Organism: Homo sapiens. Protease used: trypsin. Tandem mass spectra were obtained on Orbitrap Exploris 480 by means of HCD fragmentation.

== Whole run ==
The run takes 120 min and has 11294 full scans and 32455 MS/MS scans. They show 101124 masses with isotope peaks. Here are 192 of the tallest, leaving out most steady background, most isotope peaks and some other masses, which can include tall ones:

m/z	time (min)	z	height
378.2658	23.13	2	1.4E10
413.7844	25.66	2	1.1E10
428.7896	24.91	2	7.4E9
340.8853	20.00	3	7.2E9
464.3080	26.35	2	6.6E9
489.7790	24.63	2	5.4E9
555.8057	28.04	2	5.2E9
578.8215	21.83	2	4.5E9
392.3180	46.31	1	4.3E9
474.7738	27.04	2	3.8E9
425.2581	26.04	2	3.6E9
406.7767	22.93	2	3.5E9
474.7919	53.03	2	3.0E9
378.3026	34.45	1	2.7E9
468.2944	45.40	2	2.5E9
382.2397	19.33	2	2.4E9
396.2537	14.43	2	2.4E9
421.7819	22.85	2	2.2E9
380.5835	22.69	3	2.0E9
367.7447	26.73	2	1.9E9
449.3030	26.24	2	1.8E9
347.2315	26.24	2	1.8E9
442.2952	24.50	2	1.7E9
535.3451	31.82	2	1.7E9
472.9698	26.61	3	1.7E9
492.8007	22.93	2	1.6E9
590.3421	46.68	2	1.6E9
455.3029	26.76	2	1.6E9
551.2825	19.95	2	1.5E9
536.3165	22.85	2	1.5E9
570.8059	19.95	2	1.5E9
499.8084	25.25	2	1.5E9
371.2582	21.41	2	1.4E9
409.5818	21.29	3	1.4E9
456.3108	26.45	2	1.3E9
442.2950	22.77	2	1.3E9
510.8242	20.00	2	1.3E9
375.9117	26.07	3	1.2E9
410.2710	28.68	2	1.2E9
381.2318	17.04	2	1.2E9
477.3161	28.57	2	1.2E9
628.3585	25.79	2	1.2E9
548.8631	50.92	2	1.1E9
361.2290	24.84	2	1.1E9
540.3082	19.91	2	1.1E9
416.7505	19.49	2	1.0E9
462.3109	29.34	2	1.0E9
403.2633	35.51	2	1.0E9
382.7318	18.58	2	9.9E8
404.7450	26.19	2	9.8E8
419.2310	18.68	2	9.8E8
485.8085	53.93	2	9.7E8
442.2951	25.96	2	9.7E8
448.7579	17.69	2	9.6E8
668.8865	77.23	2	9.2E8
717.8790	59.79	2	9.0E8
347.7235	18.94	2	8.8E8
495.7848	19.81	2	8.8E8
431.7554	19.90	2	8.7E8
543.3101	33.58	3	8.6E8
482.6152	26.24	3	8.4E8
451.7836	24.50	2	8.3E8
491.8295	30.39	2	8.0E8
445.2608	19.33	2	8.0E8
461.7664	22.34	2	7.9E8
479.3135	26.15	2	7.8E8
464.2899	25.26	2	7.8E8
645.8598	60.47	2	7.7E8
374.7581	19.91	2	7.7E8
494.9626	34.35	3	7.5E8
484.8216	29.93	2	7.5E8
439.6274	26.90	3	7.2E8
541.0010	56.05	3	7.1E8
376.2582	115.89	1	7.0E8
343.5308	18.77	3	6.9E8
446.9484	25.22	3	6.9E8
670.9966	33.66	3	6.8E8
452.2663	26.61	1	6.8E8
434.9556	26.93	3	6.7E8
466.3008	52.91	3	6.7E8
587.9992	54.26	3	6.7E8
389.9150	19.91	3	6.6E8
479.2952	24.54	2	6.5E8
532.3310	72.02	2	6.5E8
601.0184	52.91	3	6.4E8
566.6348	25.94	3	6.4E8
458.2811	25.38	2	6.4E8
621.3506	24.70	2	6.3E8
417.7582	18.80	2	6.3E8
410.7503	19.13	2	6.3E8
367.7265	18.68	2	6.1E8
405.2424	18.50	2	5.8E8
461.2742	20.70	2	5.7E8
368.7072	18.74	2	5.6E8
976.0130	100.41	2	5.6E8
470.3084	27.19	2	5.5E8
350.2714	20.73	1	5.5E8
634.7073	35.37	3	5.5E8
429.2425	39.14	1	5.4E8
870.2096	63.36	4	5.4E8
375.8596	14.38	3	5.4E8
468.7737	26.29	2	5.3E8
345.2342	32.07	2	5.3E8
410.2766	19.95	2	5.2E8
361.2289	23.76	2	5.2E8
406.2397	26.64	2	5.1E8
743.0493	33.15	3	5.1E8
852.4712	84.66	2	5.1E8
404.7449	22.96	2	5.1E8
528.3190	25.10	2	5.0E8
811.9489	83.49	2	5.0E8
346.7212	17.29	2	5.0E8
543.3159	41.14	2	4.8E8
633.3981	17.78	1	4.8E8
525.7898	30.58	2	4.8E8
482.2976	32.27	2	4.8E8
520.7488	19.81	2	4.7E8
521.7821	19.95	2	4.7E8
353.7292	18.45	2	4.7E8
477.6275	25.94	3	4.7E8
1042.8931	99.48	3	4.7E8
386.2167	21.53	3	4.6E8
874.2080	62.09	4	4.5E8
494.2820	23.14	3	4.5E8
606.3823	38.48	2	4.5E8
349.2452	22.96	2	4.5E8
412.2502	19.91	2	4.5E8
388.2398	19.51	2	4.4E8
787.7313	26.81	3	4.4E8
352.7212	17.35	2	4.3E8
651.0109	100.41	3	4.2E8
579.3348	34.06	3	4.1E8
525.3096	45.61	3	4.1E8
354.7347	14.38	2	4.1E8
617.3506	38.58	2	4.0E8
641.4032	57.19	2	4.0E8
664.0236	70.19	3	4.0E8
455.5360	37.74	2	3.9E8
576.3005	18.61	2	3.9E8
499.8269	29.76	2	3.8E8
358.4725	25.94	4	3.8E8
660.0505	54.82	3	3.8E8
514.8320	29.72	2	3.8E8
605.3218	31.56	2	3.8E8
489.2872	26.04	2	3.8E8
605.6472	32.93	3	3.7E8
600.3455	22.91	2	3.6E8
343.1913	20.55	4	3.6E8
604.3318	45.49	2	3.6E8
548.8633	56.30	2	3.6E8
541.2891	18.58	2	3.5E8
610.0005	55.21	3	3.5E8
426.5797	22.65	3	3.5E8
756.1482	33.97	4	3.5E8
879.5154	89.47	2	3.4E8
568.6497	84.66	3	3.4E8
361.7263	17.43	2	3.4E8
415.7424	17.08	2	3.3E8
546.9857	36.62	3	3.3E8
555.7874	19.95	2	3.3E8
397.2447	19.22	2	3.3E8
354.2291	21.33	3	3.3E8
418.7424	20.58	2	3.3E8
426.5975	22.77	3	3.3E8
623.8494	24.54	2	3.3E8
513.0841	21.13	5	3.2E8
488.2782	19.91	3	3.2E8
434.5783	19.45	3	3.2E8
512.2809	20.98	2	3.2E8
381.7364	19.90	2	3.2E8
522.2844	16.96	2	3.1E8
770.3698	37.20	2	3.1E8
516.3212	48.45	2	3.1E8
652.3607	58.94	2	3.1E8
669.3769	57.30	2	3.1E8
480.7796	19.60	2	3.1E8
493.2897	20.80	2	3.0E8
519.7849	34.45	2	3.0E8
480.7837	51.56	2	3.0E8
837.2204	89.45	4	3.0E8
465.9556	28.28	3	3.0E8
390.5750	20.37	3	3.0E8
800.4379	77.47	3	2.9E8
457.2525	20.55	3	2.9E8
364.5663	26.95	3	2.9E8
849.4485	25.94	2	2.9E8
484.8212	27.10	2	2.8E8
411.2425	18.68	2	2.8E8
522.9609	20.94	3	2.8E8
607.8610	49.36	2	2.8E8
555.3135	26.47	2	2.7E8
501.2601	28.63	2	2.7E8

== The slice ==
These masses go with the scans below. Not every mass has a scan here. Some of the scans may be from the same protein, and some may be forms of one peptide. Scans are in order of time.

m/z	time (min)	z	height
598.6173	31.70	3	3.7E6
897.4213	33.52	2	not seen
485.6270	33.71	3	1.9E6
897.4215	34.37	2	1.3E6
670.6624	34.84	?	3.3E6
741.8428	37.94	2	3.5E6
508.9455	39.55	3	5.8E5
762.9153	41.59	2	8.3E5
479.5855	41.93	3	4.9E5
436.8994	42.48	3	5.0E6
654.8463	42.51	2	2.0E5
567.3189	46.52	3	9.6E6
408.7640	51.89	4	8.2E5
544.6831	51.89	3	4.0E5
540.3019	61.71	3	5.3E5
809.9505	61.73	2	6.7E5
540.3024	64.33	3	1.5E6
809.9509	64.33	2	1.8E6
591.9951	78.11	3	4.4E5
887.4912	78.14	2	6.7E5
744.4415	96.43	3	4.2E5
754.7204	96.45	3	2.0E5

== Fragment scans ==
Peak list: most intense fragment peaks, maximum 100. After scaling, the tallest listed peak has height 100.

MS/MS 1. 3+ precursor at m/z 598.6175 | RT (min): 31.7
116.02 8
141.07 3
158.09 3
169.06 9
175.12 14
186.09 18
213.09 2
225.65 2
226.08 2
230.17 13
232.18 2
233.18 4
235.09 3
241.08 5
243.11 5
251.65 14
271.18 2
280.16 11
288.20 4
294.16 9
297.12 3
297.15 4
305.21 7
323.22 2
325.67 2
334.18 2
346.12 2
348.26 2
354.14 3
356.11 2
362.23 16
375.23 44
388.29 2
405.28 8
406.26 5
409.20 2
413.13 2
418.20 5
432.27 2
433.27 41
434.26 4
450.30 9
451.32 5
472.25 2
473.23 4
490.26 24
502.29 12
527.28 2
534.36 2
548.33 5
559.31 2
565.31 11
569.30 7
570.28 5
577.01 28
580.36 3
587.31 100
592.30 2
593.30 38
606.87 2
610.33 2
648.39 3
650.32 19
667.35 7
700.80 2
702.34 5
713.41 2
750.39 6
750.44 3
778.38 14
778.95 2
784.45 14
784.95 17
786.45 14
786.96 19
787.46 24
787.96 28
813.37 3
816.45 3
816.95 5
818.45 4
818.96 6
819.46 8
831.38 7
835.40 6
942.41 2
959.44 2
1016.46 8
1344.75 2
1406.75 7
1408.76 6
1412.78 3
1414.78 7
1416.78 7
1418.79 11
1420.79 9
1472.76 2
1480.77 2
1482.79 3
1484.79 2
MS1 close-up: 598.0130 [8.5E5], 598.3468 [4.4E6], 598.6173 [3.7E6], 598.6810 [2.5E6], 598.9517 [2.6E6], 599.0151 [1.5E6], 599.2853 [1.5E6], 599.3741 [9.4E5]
Annotated peaks:
175.12  y1
288.20  y2
375.23  y3
490.26  y4
587.31  y5
294.16  y5^2
702.34  y6
831.38  y7
959.44  y8
1016.46  y9
362.23  b1
433.27  b2
593.30  b3
650.32  b4
778.38  b5
835.40  b6
158.09  y1-NH3
271.18  y2-NH3
472.25  y4-H2O
473.23  y4-NH3
569.30  y5-H2O
570.28  y5-NH3
813.37  y7-H2O
942.41  y8-NH3
405.28  a2
565.31  a3
750.39  a5
186.09  internal GQ
213.09  internal DP
243.11  internal GQG
346.12  internal C[Carbamidomethyl]GQ
305.21  tag ion
Top hit: [TMTpro]-GAC[Carbamidomethyl]GQGQEDPN[Deamidated]SLR [confident]

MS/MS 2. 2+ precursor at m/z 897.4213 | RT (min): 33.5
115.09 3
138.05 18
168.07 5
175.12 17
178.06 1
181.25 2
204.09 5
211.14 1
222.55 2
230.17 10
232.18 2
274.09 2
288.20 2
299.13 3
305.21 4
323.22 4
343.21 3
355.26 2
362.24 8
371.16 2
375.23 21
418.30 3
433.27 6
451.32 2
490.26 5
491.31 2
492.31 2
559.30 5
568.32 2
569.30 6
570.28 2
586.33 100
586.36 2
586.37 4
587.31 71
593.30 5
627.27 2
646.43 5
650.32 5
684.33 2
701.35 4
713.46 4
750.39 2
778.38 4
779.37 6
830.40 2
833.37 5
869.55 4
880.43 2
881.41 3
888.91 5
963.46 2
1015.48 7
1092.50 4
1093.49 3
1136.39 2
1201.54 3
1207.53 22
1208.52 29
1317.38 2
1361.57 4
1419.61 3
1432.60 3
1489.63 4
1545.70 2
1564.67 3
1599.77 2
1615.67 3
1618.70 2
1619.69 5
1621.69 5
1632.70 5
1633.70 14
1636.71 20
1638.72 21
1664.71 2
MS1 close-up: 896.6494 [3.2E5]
Same neutral mass as scan 1, in a different charge state, but 2 min later. A modification may sit on another residue here, which would move the fragments between the two sites. Recurring here: scan 1's b1, b2, b3, b4, y1, y2 and y3.
Annotated peaks:
175.12  y1
288.20  y2
375.23  y3
586.33  y5
701.35  y6
830.40  y7
1015.48  y9
1201.54  y11
1361.57  y12
1432.60  y13
362.24  b1
433.27  b2
593.30  b3
650.32  b4
779.37  b5
1093.49  b8
1208.52  b9
1419.61  b11
568.32  y5-H2O
569.30  y5-NH3
684.33  y6-NH3
1489.63  b12-NH3
888.91  precursor-NH3^2
299.13  internal PNS
305.21  tag ion
Top hit: [TMTpro]-GAC[Carbamidomethyl]GQ[Deamidated]GQEDPNSLR [fairly confident]

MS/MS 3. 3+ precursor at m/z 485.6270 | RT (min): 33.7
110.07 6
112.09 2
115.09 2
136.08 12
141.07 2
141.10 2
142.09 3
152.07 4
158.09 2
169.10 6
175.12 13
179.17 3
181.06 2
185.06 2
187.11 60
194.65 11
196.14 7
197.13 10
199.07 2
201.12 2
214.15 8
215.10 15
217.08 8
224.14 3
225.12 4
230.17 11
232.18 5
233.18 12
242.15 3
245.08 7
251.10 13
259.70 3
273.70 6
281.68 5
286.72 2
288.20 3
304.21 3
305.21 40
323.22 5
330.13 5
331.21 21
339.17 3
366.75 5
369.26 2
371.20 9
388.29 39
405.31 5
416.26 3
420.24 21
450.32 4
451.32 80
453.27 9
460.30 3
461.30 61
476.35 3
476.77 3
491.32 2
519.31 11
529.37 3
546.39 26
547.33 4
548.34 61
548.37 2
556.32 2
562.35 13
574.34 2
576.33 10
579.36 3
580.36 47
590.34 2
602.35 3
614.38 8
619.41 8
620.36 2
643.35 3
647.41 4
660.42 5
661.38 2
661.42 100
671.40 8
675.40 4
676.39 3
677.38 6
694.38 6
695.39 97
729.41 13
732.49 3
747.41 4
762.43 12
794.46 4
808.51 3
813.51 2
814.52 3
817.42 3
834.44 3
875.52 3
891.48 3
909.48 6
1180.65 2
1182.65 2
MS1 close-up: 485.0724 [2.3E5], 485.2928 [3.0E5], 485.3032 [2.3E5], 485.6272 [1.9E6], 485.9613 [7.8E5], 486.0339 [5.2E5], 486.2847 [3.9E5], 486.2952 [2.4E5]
Annotated peaks:
451.32  y1
580.36  y2
695.39  y3
794.46  y4
909.48  y5
671.40  y6^2
546.39  b2
273.70  b2^2
661.42  b3
331.21  b3^2
875.52  b5
562.35  y2-H2O
281.68  y2-H2O^2
677.38  y3-H2O
891.48  y5-H2O
529.37  b2-NH3
330.13  internal DVD
647.41  internal K[TMTpro]DV
762.43  internal K[TMTpro]DVD
305.21  tag ion
Top hit: IK[TMTpro]DVDEK[TMTpro] [confident]

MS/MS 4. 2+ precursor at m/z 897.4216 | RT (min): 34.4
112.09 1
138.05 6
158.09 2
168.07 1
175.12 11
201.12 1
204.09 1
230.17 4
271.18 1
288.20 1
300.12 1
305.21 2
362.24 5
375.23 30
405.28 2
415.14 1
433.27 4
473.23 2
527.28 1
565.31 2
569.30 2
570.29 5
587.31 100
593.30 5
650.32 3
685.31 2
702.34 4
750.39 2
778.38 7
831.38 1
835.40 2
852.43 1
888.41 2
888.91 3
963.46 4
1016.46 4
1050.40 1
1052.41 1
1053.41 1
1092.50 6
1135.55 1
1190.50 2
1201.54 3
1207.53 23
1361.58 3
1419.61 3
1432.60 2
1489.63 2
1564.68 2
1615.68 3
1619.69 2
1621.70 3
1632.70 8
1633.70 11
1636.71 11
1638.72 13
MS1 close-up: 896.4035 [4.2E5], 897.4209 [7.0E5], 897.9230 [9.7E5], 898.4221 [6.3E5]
Same precursor as scan 2. A modification may sit on another residue here, which would move the fragments between the two sites. The peaks in common include that scan's b4, b11, y1, y2, y3, y11, y12 and y13.
Annotated peaks:
175.12  y1
288.20  y2
375.23  y3
587.31  y5
702.34  y6
831.38  y7
1016.46  y9
1201.54  y11
1361.58  y12
1432.60  y13
362.24  b1
433.27  b2
593.30  b3
650.32  b4
778.38  b5
835.40  b6
963.46  b7
1092.50  b8
1207.53  b9
1419.61  b11
158.09  y1-NH3
271.18  y2-NH3
473.23  y4-NH3
569.30  y5-H2O
570.29  y5-NH3
685.31  y6-NH3
1190.50  b9-NH3
405.28  a2
565.31  a3
750.39  a5
888.41  precursor-H2O^2
888.91  precursor-NH3^2
201.12  internal SL
300.12  internal PN[Deamidated]S
415.14  internal DPN[Deamidated]S
112.09  immonium R-NH3
305.21  tag ion
Top hit: [TMTpro]-GAC[Carbamidomethyl]GQGQEDPN[Deamidated]SLR [confident]

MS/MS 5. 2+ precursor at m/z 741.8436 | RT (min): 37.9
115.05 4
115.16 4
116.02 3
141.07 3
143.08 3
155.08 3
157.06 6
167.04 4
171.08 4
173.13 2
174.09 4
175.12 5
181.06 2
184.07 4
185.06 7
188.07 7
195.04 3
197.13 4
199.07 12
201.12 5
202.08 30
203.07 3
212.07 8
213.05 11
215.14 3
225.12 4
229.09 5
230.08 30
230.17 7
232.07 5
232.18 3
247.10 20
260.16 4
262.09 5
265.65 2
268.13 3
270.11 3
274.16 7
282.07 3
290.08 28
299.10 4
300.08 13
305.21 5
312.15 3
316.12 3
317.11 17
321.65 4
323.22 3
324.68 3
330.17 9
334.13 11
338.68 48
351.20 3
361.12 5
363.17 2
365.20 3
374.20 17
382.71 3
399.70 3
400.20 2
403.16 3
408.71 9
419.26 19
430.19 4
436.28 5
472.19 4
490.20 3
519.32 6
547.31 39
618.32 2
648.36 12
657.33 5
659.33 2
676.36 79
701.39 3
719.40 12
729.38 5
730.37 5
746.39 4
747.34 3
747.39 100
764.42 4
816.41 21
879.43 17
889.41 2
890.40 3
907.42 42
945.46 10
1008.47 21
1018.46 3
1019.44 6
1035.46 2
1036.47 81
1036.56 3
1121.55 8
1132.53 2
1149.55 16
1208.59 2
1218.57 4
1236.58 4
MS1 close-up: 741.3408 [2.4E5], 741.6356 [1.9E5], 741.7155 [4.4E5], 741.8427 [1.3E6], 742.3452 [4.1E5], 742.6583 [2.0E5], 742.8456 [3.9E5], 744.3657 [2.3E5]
Annotated peaks:
247.10  y2
334.13  y3
419.26  b1
547.31  b2
676.36  b3
747.39  b4
907.42  b5
1036.47  b6
1149.55  b7
1236.58  b8
115.05  y1-H2O
229.09  y2-H2O
230.08  y2-NH3
316.12  y3-H2O
317.11  y3-NH3
430.19  y4-NH3
659.33  b3-NH3
729.38  b4-H2O
730.37  b4-NH3
889.41  b5-H2O
890.40  b5-NH3
1018.46  b6-H2O
1019.44  b6-NH3
1132.53  b7-NH3
1218.57  b8-H2O
519.32  a2
648.36  a3
719.40  a4
879.43  a5
1008.47  a6
1121.55  a7
1208.59  a8
173.13  internal LS-CO
174.09  internal SN-CO
184.07  internal SN-H2O
201.12  internal LS
202.08  internal SN
232.07  internal AC[Carbamidomethyl]
262.09  internal C[Carbamidomethyl]E-CO
290.08  internal C[Carbamidomethyl]E
361.12  internal EAC[Carbamidomethyl]
403.16  internal C[Carbamidomethyl]EL
490.20  internal C[Carbamidomethyl]ELS
305.21  tag ion
Top hit: [TMTpro]-NQEAC[Carbamidomethyl]ELSNN [confident]

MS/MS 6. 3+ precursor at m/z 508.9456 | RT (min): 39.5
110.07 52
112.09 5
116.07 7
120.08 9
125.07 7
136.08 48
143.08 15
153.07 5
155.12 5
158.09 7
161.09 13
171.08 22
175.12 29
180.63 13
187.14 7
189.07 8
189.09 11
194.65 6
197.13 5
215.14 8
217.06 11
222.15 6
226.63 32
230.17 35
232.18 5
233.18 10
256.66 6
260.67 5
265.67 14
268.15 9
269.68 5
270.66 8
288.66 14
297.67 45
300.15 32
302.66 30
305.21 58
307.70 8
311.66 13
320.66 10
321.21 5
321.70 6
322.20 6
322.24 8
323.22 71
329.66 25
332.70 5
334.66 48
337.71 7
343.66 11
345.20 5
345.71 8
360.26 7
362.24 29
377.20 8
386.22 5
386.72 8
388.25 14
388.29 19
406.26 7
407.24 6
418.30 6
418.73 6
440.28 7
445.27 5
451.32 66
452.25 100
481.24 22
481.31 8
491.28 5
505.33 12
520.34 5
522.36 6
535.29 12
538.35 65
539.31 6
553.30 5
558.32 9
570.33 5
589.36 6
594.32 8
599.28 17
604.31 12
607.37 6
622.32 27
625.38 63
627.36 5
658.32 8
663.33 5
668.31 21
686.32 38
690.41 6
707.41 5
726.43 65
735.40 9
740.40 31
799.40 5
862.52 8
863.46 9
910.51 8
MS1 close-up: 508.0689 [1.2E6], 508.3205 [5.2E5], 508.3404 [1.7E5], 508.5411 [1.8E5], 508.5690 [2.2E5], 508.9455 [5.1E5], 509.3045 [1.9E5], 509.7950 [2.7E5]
Annotated peaks:
451.32  y1
538.35  y2
269.68  y2^2
625.38  y3
726.43  y4
452.25  b1
599.28  b2
686.32  b3
799.40  b4
520.34  y2-H2O
260.67  y2-H2O^2
607.37  y3-H2O
535.29  b2-CH4SO
622.32  b3-CH4SO
668.31  b3-H2O
735.40  b4-CH4SO
658.32  a3
305.21  tag ion
Top hit: [TMTpro]-M[Oxidation]M[Oxidation]SLTSSK[TMTpro] [confident]

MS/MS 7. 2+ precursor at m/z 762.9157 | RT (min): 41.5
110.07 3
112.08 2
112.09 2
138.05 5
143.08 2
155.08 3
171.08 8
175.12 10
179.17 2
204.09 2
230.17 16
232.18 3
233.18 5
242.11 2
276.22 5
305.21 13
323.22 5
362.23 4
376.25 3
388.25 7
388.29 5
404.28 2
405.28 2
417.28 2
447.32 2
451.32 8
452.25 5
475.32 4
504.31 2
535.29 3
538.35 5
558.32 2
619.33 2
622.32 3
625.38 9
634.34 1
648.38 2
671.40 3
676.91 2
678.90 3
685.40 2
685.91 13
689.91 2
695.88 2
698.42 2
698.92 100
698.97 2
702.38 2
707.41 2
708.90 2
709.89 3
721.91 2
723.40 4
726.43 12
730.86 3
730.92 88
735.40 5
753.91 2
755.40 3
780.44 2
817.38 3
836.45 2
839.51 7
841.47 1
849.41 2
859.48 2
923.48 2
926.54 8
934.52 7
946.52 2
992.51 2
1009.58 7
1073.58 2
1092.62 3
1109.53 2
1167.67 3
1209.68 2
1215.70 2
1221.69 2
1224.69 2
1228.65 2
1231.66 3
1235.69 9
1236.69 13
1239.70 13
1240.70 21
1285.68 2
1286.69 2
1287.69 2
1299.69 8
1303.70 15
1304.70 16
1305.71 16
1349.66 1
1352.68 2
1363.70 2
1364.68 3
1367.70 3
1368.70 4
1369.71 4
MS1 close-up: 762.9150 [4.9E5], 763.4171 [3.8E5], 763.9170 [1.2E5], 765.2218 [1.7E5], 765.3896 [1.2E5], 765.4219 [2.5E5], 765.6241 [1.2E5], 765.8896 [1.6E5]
The same neutral mass as scan 6, in a different charge state, but 2 min later. Recurring here: that scan's b1, y1, y2, y3 and y4.
Annotated peaks:
451.32  y1
538.35  y2
625.38  y3
726.43  y4
839.51  y5
926.54  y6
1073.58  y7
452.25  b1
1009.58  y7-CH4SO
535.29  b2-CH4SO
622.32  b3-CH4SO
735.40  b4-CH4SO
836.45  b5-CH4SO
923.48  b6-CH4SO
730.92  precursor-CH4SO^2
753.91  precursor-H2O^2
305.21  tag ion
Top hit: [TMTpro]-M[Oxidation]M[Oxidation]SLTSSK[TMTpro] [fairly confident]

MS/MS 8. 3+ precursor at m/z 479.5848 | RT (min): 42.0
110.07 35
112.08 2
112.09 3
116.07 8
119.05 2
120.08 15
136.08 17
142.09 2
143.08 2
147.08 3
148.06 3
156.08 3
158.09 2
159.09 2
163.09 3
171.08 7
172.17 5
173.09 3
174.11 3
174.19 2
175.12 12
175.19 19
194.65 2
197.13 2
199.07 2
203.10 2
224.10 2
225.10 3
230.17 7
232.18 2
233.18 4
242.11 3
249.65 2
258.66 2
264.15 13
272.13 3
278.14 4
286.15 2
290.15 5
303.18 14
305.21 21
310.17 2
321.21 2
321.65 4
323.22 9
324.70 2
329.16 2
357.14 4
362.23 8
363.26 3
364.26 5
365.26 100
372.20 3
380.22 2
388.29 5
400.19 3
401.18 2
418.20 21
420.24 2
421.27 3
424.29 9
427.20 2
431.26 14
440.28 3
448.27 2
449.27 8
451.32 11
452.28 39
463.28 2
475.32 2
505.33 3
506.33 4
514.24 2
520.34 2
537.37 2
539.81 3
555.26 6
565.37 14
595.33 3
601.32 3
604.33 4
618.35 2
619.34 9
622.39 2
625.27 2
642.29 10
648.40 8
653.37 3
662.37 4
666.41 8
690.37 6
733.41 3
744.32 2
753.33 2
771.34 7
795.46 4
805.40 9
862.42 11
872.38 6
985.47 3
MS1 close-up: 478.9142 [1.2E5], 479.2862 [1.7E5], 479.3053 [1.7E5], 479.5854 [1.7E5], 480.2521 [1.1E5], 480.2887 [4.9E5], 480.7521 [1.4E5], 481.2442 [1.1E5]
Annotated peaks:
147.08  y1
303.18  y2
418.20  y3
555.26  y4
278.14  y4^2
642.29  y5
321.65  y5^2
771.34  y6
872.38  y7
985.47  y8
452.28  b1
565.37  b2
666.41  b3
795.46  b4
286.15  y2-NH3
400.19  y3-H2O
401.18  y3-NH3
625.27  y5-NH3
753.33  y6-H2O
648.40  b3-H2O
424.29  a1
537.37  a2
110.07  immonium H
112.09  immonium R-NH3
120.08  immonium F
305.21  tag ion
Top hit: [TMTpro]-FLTESHDRQ [confident]

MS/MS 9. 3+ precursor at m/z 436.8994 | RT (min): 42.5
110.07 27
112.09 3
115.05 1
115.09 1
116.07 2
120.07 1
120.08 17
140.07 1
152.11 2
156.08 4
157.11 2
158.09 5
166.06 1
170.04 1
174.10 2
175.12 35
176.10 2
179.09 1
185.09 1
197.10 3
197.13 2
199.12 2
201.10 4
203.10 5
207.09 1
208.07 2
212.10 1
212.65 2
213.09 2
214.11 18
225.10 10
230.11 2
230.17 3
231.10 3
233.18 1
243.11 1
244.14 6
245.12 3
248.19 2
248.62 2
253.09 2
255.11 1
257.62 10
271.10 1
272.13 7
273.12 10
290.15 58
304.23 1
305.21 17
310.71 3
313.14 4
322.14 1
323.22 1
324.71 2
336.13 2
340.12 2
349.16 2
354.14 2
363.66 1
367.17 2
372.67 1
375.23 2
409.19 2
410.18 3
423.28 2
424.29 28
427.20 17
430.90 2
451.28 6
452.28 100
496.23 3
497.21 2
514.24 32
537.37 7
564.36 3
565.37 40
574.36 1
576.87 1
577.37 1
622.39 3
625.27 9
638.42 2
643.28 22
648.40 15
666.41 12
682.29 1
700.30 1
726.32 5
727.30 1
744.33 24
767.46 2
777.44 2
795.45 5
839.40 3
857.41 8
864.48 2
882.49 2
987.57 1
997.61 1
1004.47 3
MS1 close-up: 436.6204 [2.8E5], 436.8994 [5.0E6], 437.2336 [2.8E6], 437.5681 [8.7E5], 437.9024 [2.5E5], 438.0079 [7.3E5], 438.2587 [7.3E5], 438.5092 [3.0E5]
Compared with scan 8, this peptide measures about 128.06 Da lighter. Recurring here: scan 8's b1, b2, b3 and b4. Shifted by that mass, divided by the ion's charge: scan 8's y2 to 175.12 (y1 here), y3 to 290.15 (y2 here), y4 to 427.20 (y3 here), y4^2 to 214.11 (y3^2 here), y5 to 514.24 (y4 here).
Annotated peaks:
175.12  y1
290.15  y2
427.20  y3
214.11  y3^2
514.24  y4
257.62  y4^2
643.28  y5
322.14  y5^2
744.33  y6
372.67  y6^2
857.41  y7
452.28  b1
565.37  b2
666.41  b3
795.45  b4
882.49  b5
157.11  y1-H2O
158.09  y1-NH3
272.13  y2-H2O
273.12  y2-NH3
409.19  y3-H2O
410.18  y3-NH3
496.23  y4-H2O
497.21  y4-NH3
248.62  y4-H2O^2
625.27  y5-H2O
313.14  y5-H2O^2
726.32  y6-H2O
727.30  y6-NH3
363.66  y6-H2O^2
839.40  y7-H2O
648.40  b3-H2O
777.44  b4-H2O
864.48  b5-H2O
424.29  a1
537.37  a2
638.42  a3
767.46  a4
430.90  precursor-H2O^3
197.10  internal SH-CO
203.10  internal TE-CO
207.09  internal SH-H2O
213.09  internal TE-H2O
225.10  internal SH
231.10  internal TE
253.09  internal HD
336.13  internal ESH-H2O
340.12  internal SHD
354.14  internal ESH
110.07  immonium H
112.09  immonium R-NH3
120.08  immonium F
305.21  tag ion
Top hit: [TMTpro]-FLTESHDR [confident]

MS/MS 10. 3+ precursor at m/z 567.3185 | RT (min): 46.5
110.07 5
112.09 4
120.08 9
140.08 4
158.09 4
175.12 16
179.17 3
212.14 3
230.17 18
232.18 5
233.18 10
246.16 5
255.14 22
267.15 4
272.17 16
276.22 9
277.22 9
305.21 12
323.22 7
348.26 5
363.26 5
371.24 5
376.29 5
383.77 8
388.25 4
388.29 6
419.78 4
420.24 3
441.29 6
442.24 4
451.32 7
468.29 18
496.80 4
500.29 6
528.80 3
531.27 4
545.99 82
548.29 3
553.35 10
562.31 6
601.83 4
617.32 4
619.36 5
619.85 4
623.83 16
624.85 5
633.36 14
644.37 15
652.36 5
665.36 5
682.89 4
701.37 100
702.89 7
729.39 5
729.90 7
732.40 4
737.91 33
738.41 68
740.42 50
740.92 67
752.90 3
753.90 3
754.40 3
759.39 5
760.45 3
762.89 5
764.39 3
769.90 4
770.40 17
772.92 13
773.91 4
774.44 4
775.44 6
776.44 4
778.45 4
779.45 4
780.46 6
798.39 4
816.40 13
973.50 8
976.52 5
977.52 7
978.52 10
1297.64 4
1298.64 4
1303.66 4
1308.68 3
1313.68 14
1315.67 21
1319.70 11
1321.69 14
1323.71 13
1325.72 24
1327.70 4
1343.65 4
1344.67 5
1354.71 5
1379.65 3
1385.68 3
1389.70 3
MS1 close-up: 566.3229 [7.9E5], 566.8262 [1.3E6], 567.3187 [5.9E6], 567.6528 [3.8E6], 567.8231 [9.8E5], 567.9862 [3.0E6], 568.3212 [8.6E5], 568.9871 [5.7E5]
Annotated peaks:
175.12  y1
272.17  y2
371.24  y3
531.27  y4
701.37  y6
816.40  y7
624.85  y8^2
500.29  b3^2
528.80  b4^2
665.36  b6^2
158.09  y1-NH3
255.14  y2-NH3
798.39  y7-H2O
545.99  precursor-CH4SO^3
112.09  immonium R-NH3
305.21  tag ion
Top hit: [TMTpro]-M[Oxidation]K[TMTpro]DGLC[Carbamidomethyl]VPR [confident]

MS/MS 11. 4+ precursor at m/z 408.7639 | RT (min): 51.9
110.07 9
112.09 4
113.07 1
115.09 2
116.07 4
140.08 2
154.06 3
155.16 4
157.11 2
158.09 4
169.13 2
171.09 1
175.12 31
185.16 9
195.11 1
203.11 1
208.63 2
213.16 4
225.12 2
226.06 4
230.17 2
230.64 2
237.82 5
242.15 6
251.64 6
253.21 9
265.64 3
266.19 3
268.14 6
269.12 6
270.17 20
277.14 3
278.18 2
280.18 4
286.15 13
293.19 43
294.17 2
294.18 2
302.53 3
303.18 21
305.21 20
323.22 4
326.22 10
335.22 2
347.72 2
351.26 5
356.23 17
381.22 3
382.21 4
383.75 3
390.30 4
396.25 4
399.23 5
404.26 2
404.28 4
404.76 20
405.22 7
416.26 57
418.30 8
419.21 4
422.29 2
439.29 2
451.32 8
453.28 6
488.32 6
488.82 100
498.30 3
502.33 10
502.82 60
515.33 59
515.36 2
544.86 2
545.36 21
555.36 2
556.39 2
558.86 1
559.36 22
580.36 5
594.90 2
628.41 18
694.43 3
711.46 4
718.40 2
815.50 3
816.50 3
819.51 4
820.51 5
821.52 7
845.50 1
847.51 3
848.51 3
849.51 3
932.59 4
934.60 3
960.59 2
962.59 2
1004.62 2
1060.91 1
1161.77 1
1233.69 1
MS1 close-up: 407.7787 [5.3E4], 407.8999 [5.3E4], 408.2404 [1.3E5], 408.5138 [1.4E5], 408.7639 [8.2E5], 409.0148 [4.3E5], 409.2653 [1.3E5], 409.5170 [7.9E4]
Annotated peaks:
175.12  y1
303.18  y2
416.26  y3
208.63  y3^2
515.33  y4
628.41  y5
418.30  b1
555.36  b2
278.18  b2^2
711.46  b3
356.23  b3^2
237.82  b3^3
404.76  b4^2
270.17  b4^3
453.28  b5^2
302.53  b5^3
1004.62  b6
502.82  b6^2
559.36  b7^2
157.11  y1-H2O
158.09  y1-NH3
286.15  y2-NH3
399.23  y3-NH3
498.30  y4-NH3
694.43  b3-NH3
347.72  b3-NH3^2
396.25  b4-NH3^2
390.30  a1
404.26  precursor-H2O^4
185.16  internal VI-CO
195.11  internal PP
213.16  internal VI
242.15  internal LQ
294.17  internal HR
294.18  internal PPV
110.07  immonium H
112.09  immonium R-NH3
305.21  tag ion
Top hit: [TMTpro]-LHRPPVIVLQR [confident]

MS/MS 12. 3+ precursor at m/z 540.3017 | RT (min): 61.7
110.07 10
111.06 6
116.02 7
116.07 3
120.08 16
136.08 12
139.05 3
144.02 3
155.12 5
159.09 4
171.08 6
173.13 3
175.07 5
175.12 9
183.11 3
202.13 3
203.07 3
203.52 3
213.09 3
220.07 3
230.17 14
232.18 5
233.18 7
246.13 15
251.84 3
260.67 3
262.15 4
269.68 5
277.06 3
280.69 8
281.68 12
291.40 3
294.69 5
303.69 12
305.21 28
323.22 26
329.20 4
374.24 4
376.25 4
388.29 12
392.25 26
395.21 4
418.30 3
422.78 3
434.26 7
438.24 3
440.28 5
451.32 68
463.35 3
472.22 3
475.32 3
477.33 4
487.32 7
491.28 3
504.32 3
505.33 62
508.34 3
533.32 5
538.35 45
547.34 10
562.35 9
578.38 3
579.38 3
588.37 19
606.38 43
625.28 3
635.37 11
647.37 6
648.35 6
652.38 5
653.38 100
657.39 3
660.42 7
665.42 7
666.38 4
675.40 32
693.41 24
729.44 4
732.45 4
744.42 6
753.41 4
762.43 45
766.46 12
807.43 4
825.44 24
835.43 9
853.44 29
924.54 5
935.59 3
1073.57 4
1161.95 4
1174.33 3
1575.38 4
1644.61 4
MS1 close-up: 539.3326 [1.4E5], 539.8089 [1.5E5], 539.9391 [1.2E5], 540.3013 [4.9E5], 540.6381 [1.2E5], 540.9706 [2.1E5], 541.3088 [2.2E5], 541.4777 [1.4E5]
Annotated peaks:
451.32  y1
538.35  y2
269.68  y2^2
653.38  y3
766.46  y4
392.25  b1
505.33  b2
606.38  b3
693.41  b4
853.44  b5
260.67  y2-H2O^2
635.37  y3-H2O
487.32  b2-H2O
588.37  b3-H2O
675.40  b4-H2O
835.43  b5-H2O
477.33  a2
578.38  a3
665.42  a4
825.44  a5
175.07  internal DS-CO
203.07  internal DS
305.21  tag ion
Top hit: [TMTpro]-SLTSC[Carbamidomethyl]LDSK[TMTpro] [confident]

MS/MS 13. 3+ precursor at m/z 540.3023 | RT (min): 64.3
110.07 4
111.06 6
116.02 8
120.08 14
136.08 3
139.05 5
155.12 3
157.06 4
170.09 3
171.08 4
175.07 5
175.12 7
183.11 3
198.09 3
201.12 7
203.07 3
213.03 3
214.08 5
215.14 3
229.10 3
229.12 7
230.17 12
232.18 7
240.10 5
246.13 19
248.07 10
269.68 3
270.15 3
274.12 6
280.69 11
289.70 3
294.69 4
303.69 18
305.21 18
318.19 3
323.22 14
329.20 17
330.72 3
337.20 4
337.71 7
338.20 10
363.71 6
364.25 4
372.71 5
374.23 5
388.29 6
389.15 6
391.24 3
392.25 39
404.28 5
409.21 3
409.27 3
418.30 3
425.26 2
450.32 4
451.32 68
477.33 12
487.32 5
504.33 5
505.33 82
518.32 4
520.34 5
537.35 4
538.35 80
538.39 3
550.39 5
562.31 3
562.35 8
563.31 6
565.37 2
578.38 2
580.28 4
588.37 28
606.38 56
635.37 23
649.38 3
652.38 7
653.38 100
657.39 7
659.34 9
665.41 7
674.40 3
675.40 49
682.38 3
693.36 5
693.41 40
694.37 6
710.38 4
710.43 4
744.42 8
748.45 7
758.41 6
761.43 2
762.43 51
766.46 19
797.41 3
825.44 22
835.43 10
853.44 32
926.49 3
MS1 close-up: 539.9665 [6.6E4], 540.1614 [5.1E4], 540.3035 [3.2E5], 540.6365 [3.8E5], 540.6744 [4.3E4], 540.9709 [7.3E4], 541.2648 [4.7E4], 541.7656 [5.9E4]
The same precursor as scan 12, but 3 min later. The peaks in common include scan 12's b3, b4, b5, y1, y2, y2^2, y3 and y4.
Annotated peaks:
451.32  y1
538.35  y2
269.68  y2^2
653.38  y3
766.46  y4
926.49  y5
392.25  b1
505.33  b2
606.38  b3
693.41  b4
853.44  b5
520.34  y2-H2O
635.37  y3-H2O
318.19  y3-H2O^2
748.45  y4-H2O
487.32  b2-H2O
588.37  b3-H2O
675.40  b4-H2O
835.43  b5-H2O
364.25  a1
477.33  a2
578.38  a3
665.41  a4
825.44  a5
175.07  internal DS-CO
201.12  internal LD-CO
203.07  internal DS
215.14  internal LT
229.12  internal LD
246.13  internal C[Carbamidomethyl]L-CO
248.07  internal SC[Carbamidomethyl]
274.12  internal C[Carbamidomethyl]L
389.15  internal C[Carbamidomethyl]LD
305.21  tag ion
Top hit: [TMTpro]-SLTSC[Carbamidomethyl]LDSK[TMTpro] [confident]

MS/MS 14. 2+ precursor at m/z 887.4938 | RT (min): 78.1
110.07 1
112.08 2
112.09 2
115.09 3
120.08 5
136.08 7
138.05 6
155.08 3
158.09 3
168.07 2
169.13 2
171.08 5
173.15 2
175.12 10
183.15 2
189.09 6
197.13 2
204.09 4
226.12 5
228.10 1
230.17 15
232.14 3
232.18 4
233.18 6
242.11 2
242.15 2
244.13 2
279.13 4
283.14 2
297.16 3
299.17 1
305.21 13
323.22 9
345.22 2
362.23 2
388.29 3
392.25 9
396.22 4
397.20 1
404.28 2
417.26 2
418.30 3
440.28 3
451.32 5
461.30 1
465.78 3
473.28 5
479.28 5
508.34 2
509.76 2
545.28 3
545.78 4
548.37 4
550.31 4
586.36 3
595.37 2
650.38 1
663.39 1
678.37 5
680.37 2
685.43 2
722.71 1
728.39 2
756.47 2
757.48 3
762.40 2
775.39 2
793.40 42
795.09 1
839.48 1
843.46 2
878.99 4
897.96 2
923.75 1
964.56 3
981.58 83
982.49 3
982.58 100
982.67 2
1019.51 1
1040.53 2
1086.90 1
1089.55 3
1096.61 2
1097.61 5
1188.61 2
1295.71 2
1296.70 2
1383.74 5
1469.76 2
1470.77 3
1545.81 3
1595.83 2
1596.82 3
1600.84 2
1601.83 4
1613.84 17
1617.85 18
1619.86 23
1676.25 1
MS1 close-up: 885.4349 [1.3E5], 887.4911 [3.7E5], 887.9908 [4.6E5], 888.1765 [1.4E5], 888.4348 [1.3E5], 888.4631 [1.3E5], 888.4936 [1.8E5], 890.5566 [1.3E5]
Annotated peaks:
175.12  y1
232.14  y2
345.22  y3
473.28  y5
586.36  y6
685.43  y7
756.47  y8
981.58  y10
1096.61  y11
1295.71  y13
392.25  b1
479.28  b2
550.31  b3
678.37  b4
793.40  b5
1089.55  b8
1188.61  b9
158.09  y1-NH3
964.56  y10-NH3
775.39  b5-H2O
650.38  a4
878.99  precursor-NH3^2
242.15  internal LGA
297.16  internal PQA
299.17  internal QAV
396.22  internal PQAV
112.09  immonium R-NH3
305.21  tag ion
982.58  y10 M+1
1296.70  y13 M+1
Top hit: [TMTpro]-SSAQDPQAVLGALGR [confident]

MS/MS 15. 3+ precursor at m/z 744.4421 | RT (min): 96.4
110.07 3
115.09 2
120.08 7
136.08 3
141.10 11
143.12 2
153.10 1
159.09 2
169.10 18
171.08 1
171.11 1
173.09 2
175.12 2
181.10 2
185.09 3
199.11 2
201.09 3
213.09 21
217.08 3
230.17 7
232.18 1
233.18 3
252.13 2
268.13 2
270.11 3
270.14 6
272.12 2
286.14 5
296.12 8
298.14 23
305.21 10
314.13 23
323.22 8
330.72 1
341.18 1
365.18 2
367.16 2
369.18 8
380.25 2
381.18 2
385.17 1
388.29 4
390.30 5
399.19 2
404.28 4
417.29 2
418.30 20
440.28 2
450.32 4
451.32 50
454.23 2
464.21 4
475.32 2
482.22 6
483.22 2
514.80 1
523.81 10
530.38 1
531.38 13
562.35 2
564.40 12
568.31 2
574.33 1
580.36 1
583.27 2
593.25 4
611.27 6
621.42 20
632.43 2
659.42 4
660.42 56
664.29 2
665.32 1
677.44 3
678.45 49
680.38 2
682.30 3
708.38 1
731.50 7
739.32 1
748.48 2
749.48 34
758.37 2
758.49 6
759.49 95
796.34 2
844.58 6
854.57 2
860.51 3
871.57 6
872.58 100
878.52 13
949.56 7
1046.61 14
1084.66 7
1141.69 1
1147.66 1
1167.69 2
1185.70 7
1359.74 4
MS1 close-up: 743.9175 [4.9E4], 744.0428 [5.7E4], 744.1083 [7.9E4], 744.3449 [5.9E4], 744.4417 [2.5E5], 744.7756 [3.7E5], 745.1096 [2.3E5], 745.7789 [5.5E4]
Annotated peaks:
451.32  y1
564.40  y2
621.42  y3
678.45  y4
749.48  y5
878.52  y6
949.56  y7
1046.61  y8
523.81  y8^2
1147.66  y9
574.33  y9^2
1359.74  y11
680.38  y11^2
418.30  b1
531.38  b2
660.42  b3
759.49  b4
872.58  b5
1084.66  b7
1185.70  b8
860.51  y6-H2O
514.80  y8-H2O^2
854.57  b5-H2O
1167.69  b8-H2O
390.30  a1
632.43  a3
731.50  a4
844.58  a5
141.10  internal PA-CO
143.12  internal GL-CO
169.10  internal PA
171.11  internal GL
173.09  internal AE-CO
181.10  internal TP-H2O
185.09  internal PD-CO
199.11  internal TP
201.09  internal AE
213.09  internal PD
217.08  internal DT
252.13  internal TPA-H2O
270.14  internal TPA
272.12  internal AEA
296.12  internal PDT-H2O
298.14  internal PAE
314.13  internal PDT
369.18  internal PAEA
385.17  internal DTPA
399.19  internal TPAE
482.22  internal PDTPA
483.22  internal PAEAGG
611.27  internal PDTPAE
305.21  tag ion
Top hit: [TMTpro]-IIEVIPDTPAEAGGLK[TMTpro] [confident]

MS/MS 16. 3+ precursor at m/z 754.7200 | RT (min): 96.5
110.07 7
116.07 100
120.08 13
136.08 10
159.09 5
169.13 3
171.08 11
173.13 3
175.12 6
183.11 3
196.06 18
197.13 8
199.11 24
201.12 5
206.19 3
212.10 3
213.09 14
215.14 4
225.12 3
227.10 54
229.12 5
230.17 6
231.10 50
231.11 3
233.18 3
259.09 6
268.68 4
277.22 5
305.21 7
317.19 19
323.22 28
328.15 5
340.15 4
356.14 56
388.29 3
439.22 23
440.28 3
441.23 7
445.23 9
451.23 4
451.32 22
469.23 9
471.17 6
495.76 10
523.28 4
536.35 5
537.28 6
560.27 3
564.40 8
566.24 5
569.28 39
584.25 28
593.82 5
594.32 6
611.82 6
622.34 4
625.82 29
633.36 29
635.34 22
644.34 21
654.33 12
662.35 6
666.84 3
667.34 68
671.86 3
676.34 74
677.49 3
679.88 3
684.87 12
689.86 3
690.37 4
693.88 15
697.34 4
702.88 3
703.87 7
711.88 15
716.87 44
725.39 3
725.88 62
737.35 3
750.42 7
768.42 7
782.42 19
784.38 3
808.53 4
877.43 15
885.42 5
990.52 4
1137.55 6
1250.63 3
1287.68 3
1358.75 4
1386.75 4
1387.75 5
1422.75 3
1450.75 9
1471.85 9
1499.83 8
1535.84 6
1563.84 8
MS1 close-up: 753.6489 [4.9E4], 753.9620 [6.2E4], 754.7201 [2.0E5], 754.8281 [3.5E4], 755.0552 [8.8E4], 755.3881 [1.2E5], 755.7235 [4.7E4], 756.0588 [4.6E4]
Annotated peaks:
116.07  y1
231.10  y2
633.36  b3
317.19  b3^2
877.43  b5
439.22  b5^2
990.52  b6
495.76  b6^2
1137.55  b7
569.28  b7^2
1250.63  b8
625.82  b8^2
676.34  b9^2
1450.75  b10
725.88  b10^2
1563.84  b11
782.42  b11^2
213.09  y2-H2O
584.25  y5-H2O
560.27  b7-H2O^2
1287.68  b9-CH4SO
667.34  b9-H2O^2
1386.75  b10-CH4SO
716.87  b10-H2O^2
1499.83  b11-CH4SO
1422.75  a10
1535.84  a11
173.13  internal TV-CO
183.11  internal TV-H2O
197.13  internal IT-H2O
199.11  internal PE-CO
201.12  internal TV
215.14  internal IT
227.10  internal PE
229.12  internal DI
259.09  internal EE
356.14  internal PEE
469.23  internal IPEE
305.21  tag ion
1387.75  b10-CH4SO M+1
Top hit: [TMTpro]-RGN[Deamidated]EDIM[Oxidation]ITVIPEEIDP [confident]

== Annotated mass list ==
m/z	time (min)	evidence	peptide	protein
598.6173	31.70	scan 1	[TMTpro]-GAC[Carbamidomethyl]GQGQEDPN[Deamidated]SLR	HTRA1
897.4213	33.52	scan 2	[TMTpro]-GAC[Carbamidomethyl]GQ[Deamidated]GQEDPNSLR	HTRA1
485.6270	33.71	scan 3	IK[TMTpro]DVDEK[TMTpro]	HTRA1
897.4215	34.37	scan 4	[TMTpro]-GAC[Carbamidomethyl]GQGQEDPN[Deamidated]SLR	HTRA1
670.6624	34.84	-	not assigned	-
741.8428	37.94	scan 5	[TMTpro]-NQEAC[Carbamidomethyl]ELSNN	APOM
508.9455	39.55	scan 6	[TMTpro]-M[Oxidation]M[Oxidation]SLTSSK[TMTpro]	HTRA1
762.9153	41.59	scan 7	[TMTpro]-M[Oxidation]M[Oxidation]SLTSSK[TMTpro]	HTRA1
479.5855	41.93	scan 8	[TMTpro]-FLTESHDRQ	HTRA1
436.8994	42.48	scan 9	[TMTpro]-FLTESHDR	HTRA1
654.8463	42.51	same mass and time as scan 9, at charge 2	[TMTpro]-FLTESHDR	HTRA1
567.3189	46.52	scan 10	[TMTpro]-M[Oxidation]K[TMTpro]DGLC[Carbamidomethyl]VPR	APOM
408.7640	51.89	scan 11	[TMTpro]-LHRPPVIVLQR	HTRA1
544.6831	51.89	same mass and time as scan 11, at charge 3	[TMTpro]-LHRPPVIVLQR	HTRA1
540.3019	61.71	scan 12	[TMTpro]-SLTSC[Carbamidomethyl]LDSK[TMTpro]	APOM
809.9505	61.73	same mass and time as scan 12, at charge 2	[TMTpro]-SLTSC[Carbamidomethyl]LDSK[TMTpro]	APOM
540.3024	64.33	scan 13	[TMTpro]-SLTSC[Carbamidomethyl]LDSK[TMTpro]	APOM
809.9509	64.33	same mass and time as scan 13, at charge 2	[TMTpro]-SLTSC[Carbamidomethyl]LDSK[TMTpro]	APOM
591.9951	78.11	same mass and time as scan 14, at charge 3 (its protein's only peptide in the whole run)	[TMTpro]-SSAQDPQAVLGALGR	VARS1 (rests on one peptide)
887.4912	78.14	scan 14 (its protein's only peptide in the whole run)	[TMTpro]-SSAQDPQAVLGALGR	VARS1 (rests on one peptide)
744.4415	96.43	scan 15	[TMTpro]-IIEVIPDTPAEAGGLK[TMTpro]	HTRA1
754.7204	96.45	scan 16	[TMTpro]-RGN[Deamidated]EDIM[Oxidation]ITVIPEEIDP	HTRA1

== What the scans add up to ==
- Scans 1, 2, 3, 4, 6, 7, 8, 9, 11, 15 and 16: 8 peptides of Serine protease HTRA1 (HTRA1, Q92743). These scans cover residues 142-166, 242-248, 363-371, 387-394, 414-429 and 464-480 of its 480 residues.
- Scans 5, 10, 12 and 13: 3 peptides of Apolipoprotein M (APOM, O95445). These scans cover residues 90-98, 163-171 and 179-188 of its 188 residues.